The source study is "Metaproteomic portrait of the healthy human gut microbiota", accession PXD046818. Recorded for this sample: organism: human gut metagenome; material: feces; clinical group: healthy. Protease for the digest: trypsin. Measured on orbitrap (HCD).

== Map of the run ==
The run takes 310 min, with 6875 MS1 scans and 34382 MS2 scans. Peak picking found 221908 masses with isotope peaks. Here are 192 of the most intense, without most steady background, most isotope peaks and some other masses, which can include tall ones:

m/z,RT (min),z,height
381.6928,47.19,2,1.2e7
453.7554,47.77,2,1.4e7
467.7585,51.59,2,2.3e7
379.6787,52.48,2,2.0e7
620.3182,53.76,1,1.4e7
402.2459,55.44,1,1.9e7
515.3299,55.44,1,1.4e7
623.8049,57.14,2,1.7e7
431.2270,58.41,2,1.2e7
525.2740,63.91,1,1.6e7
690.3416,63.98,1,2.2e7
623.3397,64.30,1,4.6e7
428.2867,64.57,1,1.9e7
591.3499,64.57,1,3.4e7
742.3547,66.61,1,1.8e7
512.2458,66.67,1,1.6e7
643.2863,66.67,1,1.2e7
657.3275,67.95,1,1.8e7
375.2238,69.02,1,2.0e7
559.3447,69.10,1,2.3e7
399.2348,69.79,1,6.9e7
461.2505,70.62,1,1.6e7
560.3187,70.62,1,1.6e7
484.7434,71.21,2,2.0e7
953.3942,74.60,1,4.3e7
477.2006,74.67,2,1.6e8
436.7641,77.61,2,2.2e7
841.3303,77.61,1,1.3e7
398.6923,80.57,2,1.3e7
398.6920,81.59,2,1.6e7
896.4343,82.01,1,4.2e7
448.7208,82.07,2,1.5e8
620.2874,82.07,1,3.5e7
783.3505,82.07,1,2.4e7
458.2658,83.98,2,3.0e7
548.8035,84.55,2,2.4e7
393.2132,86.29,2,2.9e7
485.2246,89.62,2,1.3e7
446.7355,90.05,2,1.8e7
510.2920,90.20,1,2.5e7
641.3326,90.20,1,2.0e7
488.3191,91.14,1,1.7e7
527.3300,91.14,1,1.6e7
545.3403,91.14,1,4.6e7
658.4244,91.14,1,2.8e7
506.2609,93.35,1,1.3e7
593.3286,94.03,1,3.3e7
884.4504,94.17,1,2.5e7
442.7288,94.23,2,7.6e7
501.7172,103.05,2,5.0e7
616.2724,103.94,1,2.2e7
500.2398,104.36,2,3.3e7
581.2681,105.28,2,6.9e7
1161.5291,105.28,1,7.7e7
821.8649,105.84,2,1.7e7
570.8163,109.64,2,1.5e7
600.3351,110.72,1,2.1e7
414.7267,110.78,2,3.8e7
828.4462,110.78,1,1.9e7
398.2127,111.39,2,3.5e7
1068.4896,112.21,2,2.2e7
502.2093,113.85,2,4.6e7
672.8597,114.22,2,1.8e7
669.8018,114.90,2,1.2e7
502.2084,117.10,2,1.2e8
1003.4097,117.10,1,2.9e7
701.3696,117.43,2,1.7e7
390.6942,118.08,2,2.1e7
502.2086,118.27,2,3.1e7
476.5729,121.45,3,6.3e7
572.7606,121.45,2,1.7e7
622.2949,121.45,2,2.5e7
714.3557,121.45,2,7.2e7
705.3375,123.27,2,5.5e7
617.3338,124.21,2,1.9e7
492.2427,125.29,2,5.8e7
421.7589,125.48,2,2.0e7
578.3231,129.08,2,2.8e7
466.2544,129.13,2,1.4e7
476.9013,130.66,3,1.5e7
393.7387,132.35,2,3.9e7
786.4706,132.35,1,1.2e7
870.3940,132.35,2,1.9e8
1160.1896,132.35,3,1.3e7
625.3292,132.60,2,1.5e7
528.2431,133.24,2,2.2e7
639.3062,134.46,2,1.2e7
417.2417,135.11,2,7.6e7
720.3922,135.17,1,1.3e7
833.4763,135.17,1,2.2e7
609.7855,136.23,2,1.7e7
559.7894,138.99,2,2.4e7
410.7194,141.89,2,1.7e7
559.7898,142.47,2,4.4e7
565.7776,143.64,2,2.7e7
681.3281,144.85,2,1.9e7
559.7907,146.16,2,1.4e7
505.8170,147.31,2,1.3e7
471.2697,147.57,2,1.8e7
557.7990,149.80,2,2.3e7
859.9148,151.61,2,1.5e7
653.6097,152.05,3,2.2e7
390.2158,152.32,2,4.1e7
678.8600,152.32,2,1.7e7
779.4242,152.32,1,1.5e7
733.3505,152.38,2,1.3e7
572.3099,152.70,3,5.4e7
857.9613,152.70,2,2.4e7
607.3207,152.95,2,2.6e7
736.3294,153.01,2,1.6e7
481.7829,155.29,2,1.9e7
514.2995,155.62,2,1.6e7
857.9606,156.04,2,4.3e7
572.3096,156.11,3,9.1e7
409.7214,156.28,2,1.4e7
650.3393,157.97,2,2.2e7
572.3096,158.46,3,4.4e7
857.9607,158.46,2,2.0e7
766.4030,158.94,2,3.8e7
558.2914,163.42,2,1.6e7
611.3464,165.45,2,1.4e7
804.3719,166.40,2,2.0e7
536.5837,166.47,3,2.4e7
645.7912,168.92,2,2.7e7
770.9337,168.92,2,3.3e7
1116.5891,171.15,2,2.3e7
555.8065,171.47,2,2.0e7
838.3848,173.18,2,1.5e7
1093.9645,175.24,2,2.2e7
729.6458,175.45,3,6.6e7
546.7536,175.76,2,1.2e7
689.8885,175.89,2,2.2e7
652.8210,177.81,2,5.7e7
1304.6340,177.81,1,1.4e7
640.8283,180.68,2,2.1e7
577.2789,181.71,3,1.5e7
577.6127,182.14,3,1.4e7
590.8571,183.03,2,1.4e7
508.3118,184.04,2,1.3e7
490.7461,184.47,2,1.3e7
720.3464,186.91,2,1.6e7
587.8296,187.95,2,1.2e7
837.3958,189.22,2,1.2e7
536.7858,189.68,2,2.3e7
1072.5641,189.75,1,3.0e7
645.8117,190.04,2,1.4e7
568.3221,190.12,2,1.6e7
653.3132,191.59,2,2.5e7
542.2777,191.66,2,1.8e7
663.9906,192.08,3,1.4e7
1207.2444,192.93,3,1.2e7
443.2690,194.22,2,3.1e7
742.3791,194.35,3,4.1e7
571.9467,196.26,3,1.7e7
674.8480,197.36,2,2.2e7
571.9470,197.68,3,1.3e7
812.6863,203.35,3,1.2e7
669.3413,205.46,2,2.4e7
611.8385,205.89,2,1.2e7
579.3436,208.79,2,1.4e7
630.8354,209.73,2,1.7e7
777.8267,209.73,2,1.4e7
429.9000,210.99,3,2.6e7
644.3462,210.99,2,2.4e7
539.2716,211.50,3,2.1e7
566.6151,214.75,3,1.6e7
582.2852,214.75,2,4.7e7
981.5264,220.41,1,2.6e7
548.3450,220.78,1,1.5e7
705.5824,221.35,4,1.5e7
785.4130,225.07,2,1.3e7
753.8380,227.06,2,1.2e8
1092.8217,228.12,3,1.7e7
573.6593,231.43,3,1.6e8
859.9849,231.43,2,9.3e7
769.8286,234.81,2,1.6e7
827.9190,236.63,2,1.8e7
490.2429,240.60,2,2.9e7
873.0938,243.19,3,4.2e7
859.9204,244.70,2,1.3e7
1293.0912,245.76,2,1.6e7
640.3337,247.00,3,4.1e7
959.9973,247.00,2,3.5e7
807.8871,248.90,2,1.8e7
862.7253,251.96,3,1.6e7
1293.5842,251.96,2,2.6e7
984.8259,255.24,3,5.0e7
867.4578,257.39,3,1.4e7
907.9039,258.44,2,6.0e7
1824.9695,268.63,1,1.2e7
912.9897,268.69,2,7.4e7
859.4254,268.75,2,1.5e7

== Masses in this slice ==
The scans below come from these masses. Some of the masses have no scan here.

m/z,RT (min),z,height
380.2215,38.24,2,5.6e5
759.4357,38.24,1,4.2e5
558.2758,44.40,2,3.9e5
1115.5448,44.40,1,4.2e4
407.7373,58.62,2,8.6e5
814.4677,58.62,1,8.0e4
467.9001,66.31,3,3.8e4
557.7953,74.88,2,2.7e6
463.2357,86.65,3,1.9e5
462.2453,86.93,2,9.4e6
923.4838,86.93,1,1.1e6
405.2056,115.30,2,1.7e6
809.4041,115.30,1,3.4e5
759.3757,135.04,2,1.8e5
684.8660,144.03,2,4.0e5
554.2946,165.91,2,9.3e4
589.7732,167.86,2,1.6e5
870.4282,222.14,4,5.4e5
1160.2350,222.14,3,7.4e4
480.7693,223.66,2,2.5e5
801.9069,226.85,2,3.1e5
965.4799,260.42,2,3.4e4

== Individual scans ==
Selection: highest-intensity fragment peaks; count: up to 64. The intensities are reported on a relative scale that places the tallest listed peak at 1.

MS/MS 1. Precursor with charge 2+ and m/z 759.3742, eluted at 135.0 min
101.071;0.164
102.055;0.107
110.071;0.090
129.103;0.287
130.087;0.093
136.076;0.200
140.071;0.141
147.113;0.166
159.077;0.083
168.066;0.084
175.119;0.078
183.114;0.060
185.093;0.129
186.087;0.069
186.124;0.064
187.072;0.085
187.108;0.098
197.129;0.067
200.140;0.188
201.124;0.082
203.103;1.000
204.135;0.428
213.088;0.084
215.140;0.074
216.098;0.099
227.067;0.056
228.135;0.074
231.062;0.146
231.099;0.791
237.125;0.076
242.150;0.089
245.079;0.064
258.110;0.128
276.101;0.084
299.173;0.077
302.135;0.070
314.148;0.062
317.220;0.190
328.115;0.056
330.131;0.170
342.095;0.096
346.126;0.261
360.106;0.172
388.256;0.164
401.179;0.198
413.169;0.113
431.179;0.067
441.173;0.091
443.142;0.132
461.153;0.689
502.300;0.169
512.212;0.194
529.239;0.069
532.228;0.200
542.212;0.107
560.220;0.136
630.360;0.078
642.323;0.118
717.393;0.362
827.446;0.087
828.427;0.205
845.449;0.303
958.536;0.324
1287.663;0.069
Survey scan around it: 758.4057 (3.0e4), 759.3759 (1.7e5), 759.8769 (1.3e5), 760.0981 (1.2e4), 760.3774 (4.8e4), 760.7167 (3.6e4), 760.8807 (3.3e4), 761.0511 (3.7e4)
Annotation:
147.113  y1+
204.135  y2+
317.220  y3+
388.256  y4+
502.300  y5+
630.360  y6+
717.393  y7+
845.449  y8+
958.536  y9+
1287.663  y12+
231.099  b2+
346.126  b3+
461.153  b4+
560.220  b5+
129.103  y1-H2O+
130.087  y1-NH3+
186.124  y2-H2O+
187.108  y2-NH3+
827.446  y8-H2O+
828.427  y8-NH3+
213.088  b2-H2O+
328.115  b3-H2O+
443.142  b4-H2O+
542.212  b5-H2O+
203.103  a2+
532.228  a5+
186.087  NA internal
216.098  QS internal
227.067  ED-H2O internal
231.062  DD internal
242.150  IQ internal
245.079  ED internal
299.173  NAL internal
314.148  QNA internal
330.131  DDV internal
342.095  EDD-H2O internal
360.106  EDD internal
401.179  SQNA internal
101.071  imm(Q)
102.055  imm(E)
Sequences that fit:
- TEDDVIQSQNALGK	99%

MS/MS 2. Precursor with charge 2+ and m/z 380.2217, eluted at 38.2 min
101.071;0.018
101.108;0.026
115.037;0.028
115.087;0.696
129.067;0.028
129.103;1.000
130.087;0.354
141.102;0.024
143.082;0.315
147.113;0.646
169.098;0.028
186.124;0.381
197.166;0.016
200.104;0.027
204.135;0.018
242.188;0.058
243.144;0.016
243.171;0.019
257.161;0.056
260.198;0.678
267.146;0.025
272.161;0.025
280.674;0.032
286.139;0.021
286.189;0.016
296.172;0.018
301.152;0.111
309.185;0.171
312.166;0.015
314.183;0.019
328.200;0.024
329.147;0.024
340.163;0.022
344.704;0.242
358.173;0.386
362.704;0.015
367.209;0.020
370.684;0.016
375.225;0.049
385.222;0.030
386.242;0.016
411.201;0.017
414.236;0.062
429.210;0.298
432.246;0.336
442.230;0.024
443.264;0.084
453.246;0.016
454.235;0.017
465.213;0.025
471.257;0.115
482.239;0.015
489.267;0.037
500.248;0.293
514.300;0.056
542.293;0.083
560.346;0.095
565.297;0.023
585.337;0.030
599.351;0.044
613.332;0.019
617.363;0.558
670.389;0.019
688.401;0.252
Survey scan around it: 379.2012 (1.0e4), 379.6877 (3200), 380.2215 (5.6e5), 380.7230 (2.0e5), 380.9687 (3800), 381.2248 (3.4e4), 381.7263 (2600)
Annotation:
147.113  y1+
260.198  y2+
375.225  y3+
432.246  y4+
560.346  y5+
280.674  y5++
617.363  y6+
309.185  y6++
688.401  y7+
344.704  y7++
143.082  b2+
200.104  b3+
328.200  b4+
385.222  b5+
500.248  b6+
613.332  b7+
129.103  y1-H2O+
130.087  y1-NH3+
242.188  y2-H2O+
243.171  y2-NH3+
414.236  y4-H2O+
272.161  y5-NH3++
599.351  y6-H2O+
670.389  y7-H2O+
367.209  b5-H2O+
482.239  b6-H2O+
115.087  a2+
585.337  a7+
101.071  AG-CO internal
129.067  AG internal
186.124  GK internal
243.144  GKG internal
257.161  AGK internal
286.139  GDL internal
301.152  KGD internal
314.183  AGKG internal
358.173  GKGD internal
101.108  imm(K)
Sequences that fit:
- AAGKGDLK	99%

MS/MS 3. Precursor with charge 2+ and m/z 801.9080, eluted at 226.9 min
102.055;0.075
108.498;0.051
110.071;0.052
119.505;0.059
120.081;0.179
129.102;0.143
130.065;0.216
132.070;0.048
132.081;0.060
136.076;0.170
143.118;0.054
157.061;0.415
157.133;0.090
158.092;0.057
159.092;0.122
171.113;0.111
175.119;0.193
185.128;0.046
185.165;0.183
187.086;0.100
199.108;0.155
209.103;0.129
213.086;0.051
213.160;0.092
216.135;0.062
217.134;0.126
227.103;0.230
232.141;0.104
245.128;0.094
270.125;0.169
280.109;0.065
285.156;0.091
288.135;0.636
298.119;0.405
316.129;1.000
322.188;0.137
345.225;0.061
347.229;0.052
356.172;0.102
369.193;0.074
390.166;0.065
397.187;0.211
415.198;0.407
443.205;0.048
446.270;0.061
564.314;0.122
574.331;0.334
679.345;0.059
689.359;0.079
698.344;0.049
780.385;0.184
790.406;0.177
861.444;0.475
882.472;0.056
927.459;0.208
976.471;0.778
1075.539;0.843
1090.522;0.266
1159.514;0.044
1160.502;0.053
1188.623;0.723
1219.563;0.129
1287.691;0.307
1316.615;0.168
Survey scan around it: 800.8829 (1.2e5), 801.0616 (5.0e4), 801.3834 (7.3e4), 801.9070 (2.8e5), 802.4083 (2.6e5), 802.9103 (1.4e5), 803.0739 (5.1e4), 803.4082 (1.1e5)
Annotation:
175.119  y1+
232.141  y2+
345.225  y3+
446.270  y4+
574.331  y5+
689.359  y6+
790.406  y7+
861.444  y8+
976.471  y9+
1075.539  y10+
1188.623  y11+
1287.691  y12+
316.129  b2+
415.198  b3+
158.092  y1-NH3+
298.119  b2-H2O+
397.187  b3-H2O+
102.055  a1+
288.135  a2+
143.118  LG-CO internal
171.113  LG internal
185.165  VI-CO internal
213.160  VI internal
159.092  imm(W)
Sequences that fit:
- EWVIVDATDQTLGR	99%

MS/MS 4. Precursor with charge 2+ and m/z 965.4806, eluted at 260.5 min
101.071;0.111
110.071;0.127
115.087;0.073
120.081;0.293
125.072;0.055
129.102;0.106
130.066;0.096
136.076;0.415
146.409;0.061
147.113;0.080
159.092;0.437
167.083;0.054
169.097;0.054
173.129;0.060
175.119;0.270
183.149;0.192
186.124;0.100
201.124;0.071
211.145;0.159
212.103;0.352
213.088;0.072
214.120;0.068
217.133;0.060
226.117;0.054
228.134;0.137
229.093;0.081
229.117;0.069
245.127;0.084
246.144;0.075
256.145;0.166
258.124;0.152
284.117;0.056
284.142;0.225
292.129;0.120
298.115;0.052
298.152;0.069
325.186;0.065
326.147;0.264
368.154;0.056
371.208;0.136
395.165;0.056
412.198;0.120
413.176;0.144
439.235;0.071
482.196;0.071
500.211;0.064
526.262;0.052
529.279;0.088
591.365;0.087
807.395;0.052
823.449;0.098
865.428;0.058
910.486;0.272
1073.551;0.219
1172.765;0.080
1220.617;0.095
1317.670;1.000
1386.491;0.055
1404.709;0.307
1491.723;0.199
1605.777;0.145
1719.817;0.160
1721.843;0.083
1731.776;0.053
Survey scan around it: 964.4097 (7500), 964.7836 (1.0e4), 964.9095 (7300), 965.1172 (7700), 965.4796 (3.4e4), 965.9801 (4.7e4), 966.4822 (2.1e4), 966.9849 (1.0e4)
Annotation:
175.119  y1+
591.365  y5+
823.449  y7+
910.486  y8+
1073.551  y9+
1220.617  y10+
1317.670  y11+
1404.709  y12+
1491.723  y13+
1605.777  y14+
1719.817  y15+
211.145  b2+
325.186  b3+
439.235  b4+
526.262  b5+
183.149  a2+
212.103  PN internal
217.133  PF-CO internal
229.093  NN internal
245.127  PF internal
326.147  PNN internal
413.176  PNNS internal
500.211  PNNSS internal
120.081  imm(F)
136.076  imm(Y)
Sequences that fit:
- LPNNSSPFYSTMGFLVR	99%

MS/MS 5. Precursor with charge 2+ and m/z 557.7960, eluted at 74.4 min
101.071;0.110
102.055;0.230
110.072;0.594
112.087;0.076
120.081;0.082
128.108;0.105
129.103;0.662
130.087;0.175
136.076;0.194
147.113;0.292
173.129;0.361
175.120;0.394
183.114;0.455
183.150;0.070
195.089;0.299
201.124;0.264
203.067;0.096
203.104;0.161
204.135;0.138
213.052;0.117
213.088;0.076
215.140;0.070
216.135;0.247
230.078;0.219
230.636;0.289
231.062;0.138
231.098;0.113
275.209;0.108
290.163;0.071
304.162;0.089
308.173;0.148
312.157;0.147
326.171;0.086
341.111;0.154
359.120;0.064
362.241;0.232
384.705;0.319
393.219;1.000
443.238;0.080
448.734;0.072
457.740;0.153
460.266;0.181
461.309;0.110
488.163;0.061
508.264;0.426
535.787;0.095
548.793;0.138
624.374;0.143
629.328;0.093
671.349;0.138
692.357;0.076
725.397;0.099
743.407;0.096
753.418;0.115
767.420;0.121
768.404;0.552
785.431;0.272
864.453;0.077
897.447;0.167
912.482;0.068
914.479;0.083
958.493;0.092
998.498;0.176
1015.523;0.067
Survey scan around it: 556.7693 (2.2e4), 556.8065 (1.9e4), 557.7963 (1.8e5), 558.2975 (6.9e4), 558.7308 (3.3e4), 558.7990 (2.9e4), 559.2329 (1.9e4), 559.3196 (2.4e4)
Annotation:
175.120  y1+
304.162  y2+
460.266  y3+
785.431  y6+
393.219  y6++
914.479  y7+
457.740  y7++
1015.523  y8+
508.264  y8++
201.124  b2+
443.238  y3-NH3+
671.349  y5-NH3+
767.420  y6-H2O+
768.404  y6-NH3+
384.705  y6-NH3++
897.447  y7-NH3+
448.734  y7-H2O++
998.498  y8-NH3+
183.114  b2-H2O+
312.157  b3-H2O+
173.129  a2+
548.793  prec-H2O++
203.104  TE-CO internal
213.088  TE-H2O internal
231.098  TE internal
326.171  PLD internal
102.055  imm(E)
112.087  imm(R-NH3)
Sequences that fit:
- VTEPLDRER	99%

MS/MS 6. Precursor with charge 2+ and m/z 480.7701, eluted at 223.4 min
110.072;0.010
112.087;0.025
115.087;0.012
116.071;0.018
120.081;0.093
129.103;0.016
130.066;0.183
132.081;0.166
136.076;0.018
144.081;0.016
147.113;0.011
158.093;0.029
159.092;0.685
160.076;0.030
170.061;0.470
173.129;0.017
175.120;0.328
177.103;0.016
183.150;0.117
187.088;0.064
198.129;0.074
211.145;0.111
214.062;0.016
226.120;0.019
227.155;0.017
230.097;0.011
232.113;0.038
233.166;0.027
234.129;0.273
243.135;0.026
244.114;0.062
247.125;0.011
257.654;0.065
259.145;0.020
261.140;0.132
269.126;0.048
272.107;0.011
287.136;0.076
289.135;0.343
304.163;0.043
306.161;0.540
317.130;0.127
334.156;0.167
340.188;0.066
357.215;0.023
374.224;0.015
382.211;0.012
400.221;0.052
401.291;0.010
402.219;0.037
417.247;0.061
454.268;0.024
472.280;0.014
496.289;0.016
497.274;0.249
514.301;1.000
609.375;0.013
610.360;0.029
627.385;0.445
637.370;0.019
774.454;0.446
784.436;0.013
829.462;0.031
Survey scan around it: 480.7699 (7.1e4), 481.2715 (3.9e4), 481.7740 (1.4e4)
Annotation:
175.120  y1+
304.163  y2+
417.247  y3+
514.301  y4+
257.654  y4++
627.385  y5+
774.454  y6+
334.156  b2+
158.093  y1-NH3+
287.136  y2-NH3+
400.221  y3-NH3+
496.289  y4-H2O+
497.274  y4-NH3+
609.375  y5-H2O+
610.360  y5-NH3+
306.161  a2+
183.150  IP-CO internal
211.145  IP internal
243.135  LE internal
340.188  PLE internal
112.087  imm(R-NH3)
120.081  imm(F)
159.092  imm(W)
Sequences that fit:
- WFIPLER	99%

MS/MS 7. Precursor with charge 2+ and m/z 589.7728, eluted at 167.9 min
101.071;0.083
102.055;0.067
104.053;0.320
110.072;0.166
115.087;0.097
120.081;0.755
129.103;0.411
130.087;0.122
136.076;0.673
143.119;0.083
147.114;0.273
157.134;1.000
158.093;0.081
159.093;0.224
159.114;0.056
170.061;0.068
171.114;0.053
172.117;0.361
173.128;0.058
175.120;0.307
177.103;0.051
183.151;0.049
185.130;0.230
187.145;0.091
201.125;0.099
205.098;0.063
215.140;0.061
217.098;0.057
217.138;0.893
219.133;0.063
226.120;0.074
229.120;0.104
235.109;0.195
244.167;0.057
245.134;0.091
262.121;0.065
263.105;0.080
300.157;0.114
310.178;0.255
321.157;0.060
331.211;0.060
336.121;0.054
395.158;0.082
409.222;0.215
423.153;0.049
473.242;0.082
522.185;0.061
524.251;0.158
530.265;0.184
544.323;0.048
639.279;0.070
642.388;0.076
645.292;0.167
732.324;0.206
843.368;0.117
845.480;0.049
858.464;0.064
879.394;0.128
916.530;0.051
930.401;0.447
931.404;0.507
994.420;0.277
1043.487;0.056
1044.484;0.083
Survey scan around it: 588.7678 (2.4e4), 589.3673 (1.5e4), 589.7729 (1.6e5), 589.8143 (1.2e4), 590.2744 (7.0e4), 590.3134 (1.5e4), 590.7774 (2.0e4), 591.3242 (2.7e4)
Annotation:
147.114  y1+
310.178  y2+
473.242  y3+
530.265  y4+
645.292  y5+
732.324  y6+
879.394  y7+
994.420  y8+
185.130  b2+
300.157  b3+
129.103  y1-H2O+
130.087  y1-NH3+
157.134  a2+
336.121  DGY internal
423.153  SDGY internal
120.081  imm(F)
136.076  imm(Y)
Sequences that fit:
- AIDFSDGYYK	99%

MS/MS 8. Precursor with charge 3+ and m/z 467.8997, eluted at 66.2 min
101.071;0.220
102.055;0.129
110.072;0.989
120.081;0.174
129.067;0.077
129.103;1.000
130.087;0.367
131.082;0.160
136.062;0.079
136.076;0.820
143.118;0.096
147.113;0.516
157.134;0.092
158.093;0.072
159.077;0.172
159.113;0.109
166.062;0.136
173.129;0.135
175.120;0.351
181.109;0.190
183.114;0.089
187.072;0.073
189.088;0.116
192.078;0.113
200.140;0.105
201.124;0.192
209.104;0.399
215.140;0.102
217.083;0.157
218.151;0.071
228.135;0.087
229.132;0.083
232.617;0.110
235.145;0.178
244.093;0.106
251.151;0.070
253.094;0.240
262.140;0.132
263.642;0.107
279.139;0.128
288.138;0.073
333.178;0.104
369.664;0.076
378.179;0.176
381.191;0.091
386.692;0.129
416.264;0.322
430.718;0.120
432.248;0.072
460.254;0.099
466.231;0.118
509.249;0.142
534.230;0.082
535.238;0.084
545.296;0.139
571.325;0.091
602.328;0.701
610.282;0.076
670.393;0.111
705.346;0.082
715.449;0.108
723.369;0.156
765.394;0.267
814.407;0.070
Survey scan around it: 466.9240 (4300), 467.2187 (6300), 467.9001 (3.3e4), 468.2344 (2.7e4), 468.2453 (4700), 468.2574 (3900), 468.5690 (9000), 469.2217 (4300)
Annotation:
175.120  y1+
416.264  y4+
602.328  y6+
765.394  y7+
253.094  b2+
381.191  b3+
509.249  b4+
158.093  y1-NH3+
229.132  y2-NH3+
244.093  GEG internal
101.071  imm(Q)
102.055  imm(E)
110.072  imm(H)
136.076  imm(Y)
Sequences that fit:
- HDKQQYGEGLAR	99%

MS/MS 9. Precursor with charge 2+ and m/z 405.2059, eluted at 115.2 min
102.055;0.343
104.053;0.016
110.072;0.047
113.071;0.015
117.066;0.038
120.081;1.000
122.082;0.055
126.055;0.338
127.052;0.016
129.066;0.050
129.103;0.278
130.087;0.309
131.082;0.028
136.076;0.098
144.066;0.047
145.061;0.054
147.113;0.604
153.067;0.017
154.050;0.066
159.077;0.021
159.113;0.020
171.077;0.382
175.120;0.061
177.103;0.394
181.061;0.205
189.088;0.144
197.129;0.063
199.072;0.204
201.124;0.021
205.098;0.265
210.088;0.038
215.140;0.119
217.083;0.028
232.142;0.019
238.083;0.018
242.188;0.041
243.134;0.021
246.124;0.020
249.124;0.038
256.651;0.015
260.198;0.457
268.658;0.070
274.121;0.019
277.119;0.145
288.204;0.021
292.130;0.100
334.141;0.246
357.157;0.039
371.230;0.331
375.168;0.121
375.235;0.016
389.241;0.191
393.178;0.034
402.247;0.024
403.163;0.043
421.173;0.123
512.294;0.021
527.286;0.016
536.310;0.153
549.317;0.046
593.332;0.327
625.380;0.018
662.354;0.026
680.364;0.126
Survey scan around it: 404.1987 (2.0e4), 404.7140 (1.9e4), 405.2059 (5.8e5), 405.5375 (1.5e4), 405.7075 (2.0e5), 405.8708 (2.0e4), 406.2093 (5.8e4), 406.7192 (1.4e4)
Annotation:
147.113  y1+
260.198  y2+
389.241  y3+
536.310  y4+
268.658  y4++
593.332  y5+
680.364  y6+
217.083  b2+
421.173  b4+
129.103  y1-H2O+
130.087  y1-NH3+
242.188  y2-H2O+
371.230  y3-H2O+
662.354  y6-H2O+
199.072  b2-H2O+
403.163  b4-H2O+
102.055  a1+
189.088  a2+
393.178  a4+
117.066  SG-CO internal
127.052  SG-H2O internal
145.061  SG internal
177.103  GF-CO internal
205.098  GF internal
215.140  EI-CO internal
243.134  EI internal
249.124  FE-CO internal
274.121  SGF-H2O internal
277.119  FE internal
292.130  SGF internal
334.141  GFE internal
120.081  imm(F)
Sequences that fit:
- ESGFEIK	99%

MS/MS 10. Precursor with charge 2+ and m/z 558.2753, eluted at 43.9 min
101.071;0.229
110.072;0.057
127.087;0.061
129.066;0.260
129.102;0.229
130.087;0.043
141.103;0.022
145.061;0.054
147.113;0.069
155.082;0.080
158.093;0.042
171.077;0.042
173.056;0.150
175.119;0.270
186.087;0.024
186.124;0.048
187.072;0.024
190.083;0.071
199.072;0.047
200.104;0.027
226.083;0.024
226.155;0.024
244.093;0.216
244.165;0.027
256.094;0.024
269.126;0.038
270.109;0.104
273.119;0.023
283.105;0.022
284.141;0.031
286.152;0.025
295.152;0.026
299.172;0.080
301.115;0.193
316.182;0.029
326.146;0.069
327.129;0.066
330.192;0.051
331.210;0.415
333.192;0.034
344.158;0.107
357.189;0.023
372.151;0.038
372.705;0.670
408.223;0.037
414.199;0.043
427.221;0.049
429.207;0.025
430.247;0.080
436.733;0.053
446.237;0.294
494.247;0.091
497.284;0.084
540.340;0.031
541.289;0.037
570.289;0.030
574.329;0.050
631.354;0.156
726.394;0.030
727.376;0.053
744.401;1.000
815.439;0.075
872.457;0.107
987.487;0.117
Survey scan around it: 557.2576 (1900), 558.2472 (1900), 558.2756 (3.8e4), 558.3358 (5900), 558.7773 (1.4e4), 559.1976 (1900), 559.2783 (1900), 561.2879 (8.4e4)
Annotation:
175.119  y1+
331.210  y3+
446.237  y4+
574.329  y5+
631.354  y6+
316.182  y6++
744.401  y7+
372.705  y7++
815.439  y8+
408.223  y8++
872.457  y9+
436.733  y9++
987.487  y10+
494.247  y10++
129.066  b2+
244.093  b3+
301.115  b4+
372.151  b5+
158.093  y1-NH3+
429.207  y4-NH3+
726.394  y7-H2O+
727.376  y7-NH3+
226.083  b3-H2O+
283.105  b4-H2O+
101.071  a2+
273.119  a4+
344.158  a5+
145.061  DG-CO internal
171.077  P(+15.99)G internal
173.056  DG internal
186.124  GK internal
187.072  AD internal
299.172  P(+15.99)GK internal
414.199  P(+15.99)GKD internal
570.289  P(+15.99)GKDGV internal
Sequences that fit:
- GADGAP(+15.99)GKDGVR	90%

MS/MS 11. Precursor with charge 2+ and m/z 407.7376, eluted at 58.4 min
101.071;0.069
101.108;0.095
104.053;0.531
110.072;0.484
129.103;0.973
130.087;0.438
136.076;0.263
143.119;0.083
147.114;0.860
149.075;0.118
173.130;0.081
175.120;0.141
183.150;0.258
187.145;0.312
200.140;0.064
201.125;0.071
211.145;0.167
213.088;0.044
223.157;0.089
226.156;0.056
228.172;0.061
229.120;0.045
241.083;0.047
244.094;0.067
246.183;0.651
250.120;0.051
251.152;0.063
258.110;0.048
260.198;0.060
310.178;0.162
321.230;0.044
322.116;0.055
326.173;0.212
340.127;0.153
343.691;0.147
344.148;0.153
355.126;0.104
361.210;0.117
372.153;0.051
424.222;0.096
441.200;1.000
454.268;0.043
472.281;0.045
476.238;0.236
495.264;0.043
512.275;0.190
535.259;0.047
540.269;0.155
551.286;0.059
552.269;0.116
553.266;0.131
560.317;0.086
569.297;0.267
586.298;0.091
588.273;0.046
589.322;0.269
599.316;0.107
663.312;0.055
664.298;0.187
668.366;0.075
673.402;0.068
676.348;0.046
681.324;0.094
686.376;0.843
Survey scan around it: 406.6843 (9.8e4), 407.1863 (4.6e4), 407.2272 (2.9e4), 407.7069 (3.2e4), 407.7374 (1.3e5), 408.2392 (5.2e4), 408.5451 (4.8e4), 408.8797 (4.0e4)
Annotation:
147.114  y1+
246.183  y2+
361.210  y3+
476.238  y4+
589.322  y5+
686.376  y6+
343.691  y6++
226.156  b2+
454.268  b4+
569.297  b5+
668.366  b6+
129.103  y1-H2O+
130.087  y1-NH3+
228.172  y2-H2O+
321.230  b3-H2O+
551.286  b5-H2O+
552.269  b5-NH3+
326.173  b6-NH3++
101.108  a1+
344.148  LDD internal
441.200  PLDD internal
540.269  PLDDV internal
Sequences that fit:
- KPLDDVK	99%

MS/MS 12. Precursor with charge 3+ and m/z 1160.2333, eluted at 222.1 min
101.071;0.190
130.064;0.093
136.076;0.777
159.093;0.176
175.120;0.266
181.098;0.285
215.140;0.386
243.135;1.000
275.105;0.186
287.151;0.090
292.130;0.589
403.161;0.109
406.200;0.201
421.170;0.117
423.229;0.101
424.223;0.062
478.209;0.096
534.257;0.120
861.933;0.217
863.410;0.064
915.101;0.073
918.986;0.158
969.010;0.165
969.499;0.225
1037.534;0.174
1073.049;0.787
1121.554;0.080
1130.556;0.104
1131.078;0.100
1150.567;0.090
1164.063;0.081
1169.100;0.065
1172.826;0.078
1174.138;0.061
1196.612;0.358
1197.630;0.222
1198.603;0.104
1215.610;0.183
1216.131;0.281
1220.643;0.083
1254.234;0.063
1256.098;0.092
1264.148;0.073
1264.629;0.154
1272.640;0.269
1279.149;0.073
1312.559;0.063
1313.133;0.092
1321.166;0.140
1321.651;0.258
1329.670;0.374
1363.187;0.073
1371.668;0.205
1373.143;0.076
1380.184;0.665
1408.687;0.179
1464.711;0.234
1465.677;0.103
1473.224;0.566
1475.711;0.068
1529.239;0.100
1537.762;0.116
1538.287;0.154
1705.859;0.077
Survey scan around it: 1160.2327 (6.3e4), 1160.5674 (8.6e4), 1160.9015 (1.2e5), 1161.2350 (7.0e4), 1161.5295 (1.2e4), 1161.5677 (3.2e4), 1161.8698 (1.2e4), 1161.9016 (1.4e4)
Annotation:
175.120  y1+
1196.612  y11+
1408.687  y13+
861.933  y16++
969.010  y18++
1037.534  y19++
1073.049  y20++
1130.556  y21++
1215.610  y23++
1272.640  y24++
1329.670  y25++
1380.184  y26++
1473.224  y27++
243.135  b2+
406.200  b3+
534.257  b4+
1705.859  y16-NH3+
1121.554  y21-H2O++
1150.567  y22-NH3++
1371.668  y26-NH3++
1464.711  y27-NH3++
215.140  a2+
292.130  YQ internal
403.161  EYQ-H2O internal
421.170  EYQ internal
478.209  YQW internal
101.071  imm(Q)
136.076  imm(Y)
159.093  imm(W)
Sequences that fit:
- LEYQWTNNIGDAHTIGTRPDNGMLSLGVSYR	99%

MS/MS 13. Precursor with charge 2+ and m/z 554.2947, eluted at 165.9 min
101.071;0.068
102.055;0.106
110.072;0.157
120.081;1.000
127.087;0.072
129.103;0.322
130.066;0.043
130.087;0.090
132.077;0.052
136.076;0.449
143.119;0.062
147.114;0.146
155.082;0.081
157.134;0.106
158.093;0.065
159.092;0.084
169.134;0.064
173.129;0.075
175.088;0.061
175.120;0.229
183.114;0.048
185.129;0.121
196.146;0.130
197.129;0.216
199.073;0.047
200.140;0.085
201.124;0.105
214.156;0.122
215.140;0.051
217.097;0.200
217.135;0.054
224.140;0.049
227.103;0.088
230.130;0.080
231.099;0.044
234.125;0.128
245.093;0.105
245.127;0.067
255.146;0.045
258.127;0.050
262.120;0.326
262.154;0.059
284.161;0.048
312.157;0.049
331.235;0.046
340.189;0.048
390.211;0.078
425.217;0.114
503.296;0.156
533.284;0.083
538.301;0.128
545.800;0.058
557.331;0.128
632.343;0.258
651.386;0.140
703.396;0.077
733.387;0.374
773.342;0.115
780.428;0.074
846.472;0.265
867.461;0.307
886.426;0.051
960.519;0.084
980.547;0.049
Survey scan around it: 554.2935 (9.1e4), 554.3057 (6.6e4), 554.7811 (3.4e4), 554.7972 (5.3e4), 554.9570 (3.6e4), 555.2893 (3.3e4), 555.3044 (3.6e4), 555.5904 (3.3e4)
Annotation:
175.120  y1+
262.154  y2+
390.211  y3+
503.296  y4+
632.343  y5+
733.387  y6+
846.472  y7+
960.519  y8+
262.120  b2+
158.093  y1-NH3+
245.127  y2-NH3+
245.093  b2-NH3+
234.125  a2+
101.071  imm(Q)
102.055  imm(E)
120.081  imm(F)
Sequences that fit:
- FNLTEIQSR	99%
Probable co-eluting peptide: QLSELIYSR, 2+, precursor 554.81. Ions: y3+ 425.217, y4+ 538.301, y5+ 651.386, y6+ 780.428, y7+ 867.461, y8+ 980.547

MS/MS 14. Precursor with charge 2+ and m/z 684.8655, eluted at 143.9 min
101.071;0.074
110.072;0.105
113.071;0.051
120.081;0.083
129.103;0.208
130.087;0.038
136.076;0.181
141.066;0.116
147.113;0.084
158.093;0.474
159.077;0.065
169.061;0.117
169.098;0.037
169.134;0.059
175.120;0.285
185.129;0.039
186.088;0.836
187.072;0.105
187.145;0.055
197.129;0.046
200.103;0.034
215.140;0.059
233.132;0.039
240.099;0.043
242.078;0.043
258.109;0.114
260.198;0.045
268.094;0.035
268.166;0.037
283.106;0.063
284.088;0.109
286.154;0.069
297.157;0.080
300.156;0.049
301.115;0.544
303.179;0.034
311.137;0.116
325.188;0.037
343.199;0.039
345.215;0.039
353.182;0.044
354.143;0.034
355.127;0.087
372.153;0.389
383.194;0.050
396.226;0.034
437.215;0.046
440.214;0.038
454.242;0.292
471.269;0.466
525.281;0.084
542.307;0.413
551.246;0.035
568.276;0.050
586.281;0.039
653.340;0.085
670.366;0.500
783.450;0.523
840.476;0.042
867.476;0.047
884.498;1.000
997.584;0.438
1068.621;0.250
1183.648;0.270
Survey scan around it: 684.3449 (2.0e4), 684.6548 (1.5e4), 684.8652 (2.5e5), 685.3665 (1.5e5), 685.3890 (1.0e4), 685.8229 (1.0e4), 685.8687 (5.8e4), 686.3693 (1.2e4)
Annotation:
175.120  y1+
303.179  y2+
471.269  y4+
542.307  y5+
670.366  y6+
783.450  y7+
884.498  y8+
997.584  y9+
1068.621  y10+
1183.648  y11+
186.088  b2+
301.115  b3+
372.153  b4+
586.281  b6+
286.154  y2-NH3+
454.242  y4-NH3+
525.281  y5-NH3+
653.340  y6-NH3+
867.476  y8-NH3+
169.061  b2-NH3+
283.106  b3-H2O+
284.088  b3-NH3+
354.143  b4-H2O+
355.127  b4-NH3+
568.276  b6-H2O+
158.093  a2+
159.077  AD-CO internal
169.098  AP internal
185.129  AL internal
187.072  AD internal
187.145  LT-CO internal
197.129  LT-H2O internal
200.103  QA internal
215.140  LT internal
258.109  ADA internal
297.157  QAP internal
300.156  DAL internal
325.188  TLQ-H2O internal
343.199  TLQ internal
101.071  imm(Q)
Sequences that fit:
- NADALTLQAPAQR	99%

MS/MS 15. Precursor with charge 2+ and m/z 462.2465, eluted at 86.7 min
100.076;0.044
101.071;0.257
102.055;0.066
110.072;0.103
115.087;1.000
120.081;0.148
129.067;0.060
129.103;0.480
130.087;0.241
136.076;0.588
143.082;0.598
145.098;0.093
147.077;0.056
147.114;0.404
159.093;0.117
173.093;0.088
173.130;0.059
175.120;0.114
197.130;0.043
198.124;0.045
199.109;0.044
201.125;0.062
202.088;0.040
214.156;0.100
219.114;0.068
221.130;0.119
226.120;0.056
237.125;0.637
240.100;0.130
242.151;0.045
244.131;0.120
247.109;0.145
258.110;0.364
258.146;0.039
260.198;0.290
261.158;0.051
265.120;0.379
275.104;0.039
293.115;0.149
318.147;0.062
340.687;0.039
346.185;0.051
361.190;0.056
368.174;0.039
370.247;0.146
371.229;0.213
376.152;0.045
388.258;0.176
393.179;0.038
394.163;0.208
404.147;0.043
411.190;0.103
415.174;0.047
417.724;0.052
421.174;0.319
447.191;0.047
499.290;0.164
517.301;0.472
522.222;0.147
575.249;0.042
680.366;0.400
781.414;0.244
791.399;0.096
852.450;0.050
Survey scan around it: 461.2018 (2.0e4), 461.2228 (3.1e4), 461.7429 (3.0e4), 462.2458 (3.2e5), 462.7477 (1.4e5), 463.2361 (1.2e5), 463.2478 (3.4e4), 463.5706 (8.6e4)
Annotation:
147.114  y1+
260.198  y2+
388.258  y3+
517.301  y4+
680.366  y5+
340.687  y5++
781.414  y6+
852.450  y7+
143.082  b2+
244.131  b3+
129.103  y1-H2O+
130.087  y1-NH3+
370.247  y3-H2O+
371.229  y3-NH3+
499.290  y4-H2O+
417.724  y7-H2O++
226.120  b3-H2O+
115.087  a2+
145.098  AT-CO internal
173.093  AT internal
214.156  QI-CO internal
237.125  TY-CO internal
240.100  EQ-H2O internal
242.151  QI internal
247.109  TY-H2O internal
258.110  EQ internal
265.120  TY internal
275.104  YE-H2O internal
293.115  YE internal
376.152  TYE-H2O internal
394.163  TYE internal
421.174  YEQ internal
522.222  TYEQ internal
101.071  imm(Q)
102.055  imm(E)
136.076  imm(Y)
Sequences that fit:
- AATYEQIK	99%

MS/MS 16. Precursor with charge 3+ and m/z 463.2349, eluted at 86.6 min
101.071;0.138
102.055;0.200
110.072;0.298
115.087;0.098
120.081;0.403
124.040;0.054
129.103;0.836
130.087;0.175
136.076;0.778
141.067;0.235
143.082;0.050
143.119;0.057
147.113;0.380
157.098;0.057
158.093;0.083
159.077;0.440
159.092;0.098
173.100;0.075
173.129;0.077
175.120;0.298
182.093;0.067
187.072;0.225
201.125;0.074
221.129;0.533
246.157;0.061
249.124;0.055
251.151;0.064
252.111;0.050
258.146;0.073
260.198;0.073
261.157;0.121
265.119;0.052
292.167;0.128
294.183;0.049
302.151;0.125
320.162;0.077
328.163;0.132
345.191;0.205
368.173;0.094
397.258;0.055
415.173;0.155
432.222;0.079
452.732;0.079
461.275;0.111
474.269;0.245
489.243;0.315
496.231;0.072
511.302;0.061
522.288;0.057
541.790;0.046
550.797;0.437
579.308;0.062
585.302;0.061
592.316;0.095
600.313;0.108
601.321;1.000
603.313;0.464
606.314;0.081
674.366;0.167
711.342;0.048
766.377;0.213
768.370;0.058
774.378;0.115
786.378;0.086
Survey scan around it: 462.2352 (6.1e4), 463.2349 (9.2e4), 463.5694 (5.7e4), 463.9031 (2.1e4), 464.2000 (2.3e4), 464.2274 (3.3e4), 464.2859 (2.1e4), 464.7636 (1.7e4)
Annotation:
175.120  y1+
345.191  y3+
173.100  y3++
432.222  y4+
489.243  y5+
774.378  y8+
522.288  y10++
550.797  y11++
601.321  y12++
187.072  b2+
786.378  b8+
158.093  y1-NH3+
328.163  y3-NH3+
585.302  y6-NH3+
541.790  y11-H2O++
592.316  y12-H2O++
768.370  b8-H2O+
159.077  a2+
258.146  IGS internal
102.055  imm(E)
Sequences that fit:
- GETGLRGDIGSP(+15.99)GR	75%

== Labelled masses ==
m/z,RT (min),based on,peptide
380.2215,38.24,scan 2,AAGKGDLK
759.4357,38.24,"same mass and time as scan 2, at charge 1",AAGKGDLK
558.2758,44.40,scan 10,GADGAP(+15.99)GKDGVR
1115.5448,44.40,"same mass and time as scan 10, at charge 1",GADGAP(+15.99)GKDGVR
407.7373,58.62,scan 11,KPLDDVK
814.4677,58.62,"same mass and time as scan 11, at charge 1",KPLDDVK
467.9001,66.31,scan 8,HDKQQYGEGLAR
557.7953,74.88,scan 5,VTEPLDRER
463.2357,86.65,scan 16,GETGLRGDIGSP(+15.99)GR (uncertain)
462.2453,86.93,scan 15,AATYEQIK
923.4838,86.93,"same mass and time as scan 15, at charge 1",AATYEQIK
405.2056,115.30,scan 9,ESGFEIK
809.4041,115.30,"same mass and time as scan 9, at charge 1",ESGFEIK
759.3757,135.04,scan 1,TEDDVIQSQNALGK
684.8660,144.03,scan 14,NADALTLQAPAQR
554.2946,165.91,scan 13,FNLTEIQSR
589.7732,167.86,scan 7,AIDFSDGYYK
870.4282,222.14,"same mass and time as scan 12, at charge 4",LEYQWTNNIGDAHTIGTRPDNGMLSLGVSYR
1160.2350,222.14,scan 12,LEYQWTNNIGDAHTIGTRPDNGMLSLGVSYR
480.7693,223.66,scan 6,WFIPLER
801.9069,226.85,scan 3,EWVIVDATDQTLGR
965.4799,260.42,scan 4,LPNNSSPFYSTMGFLVR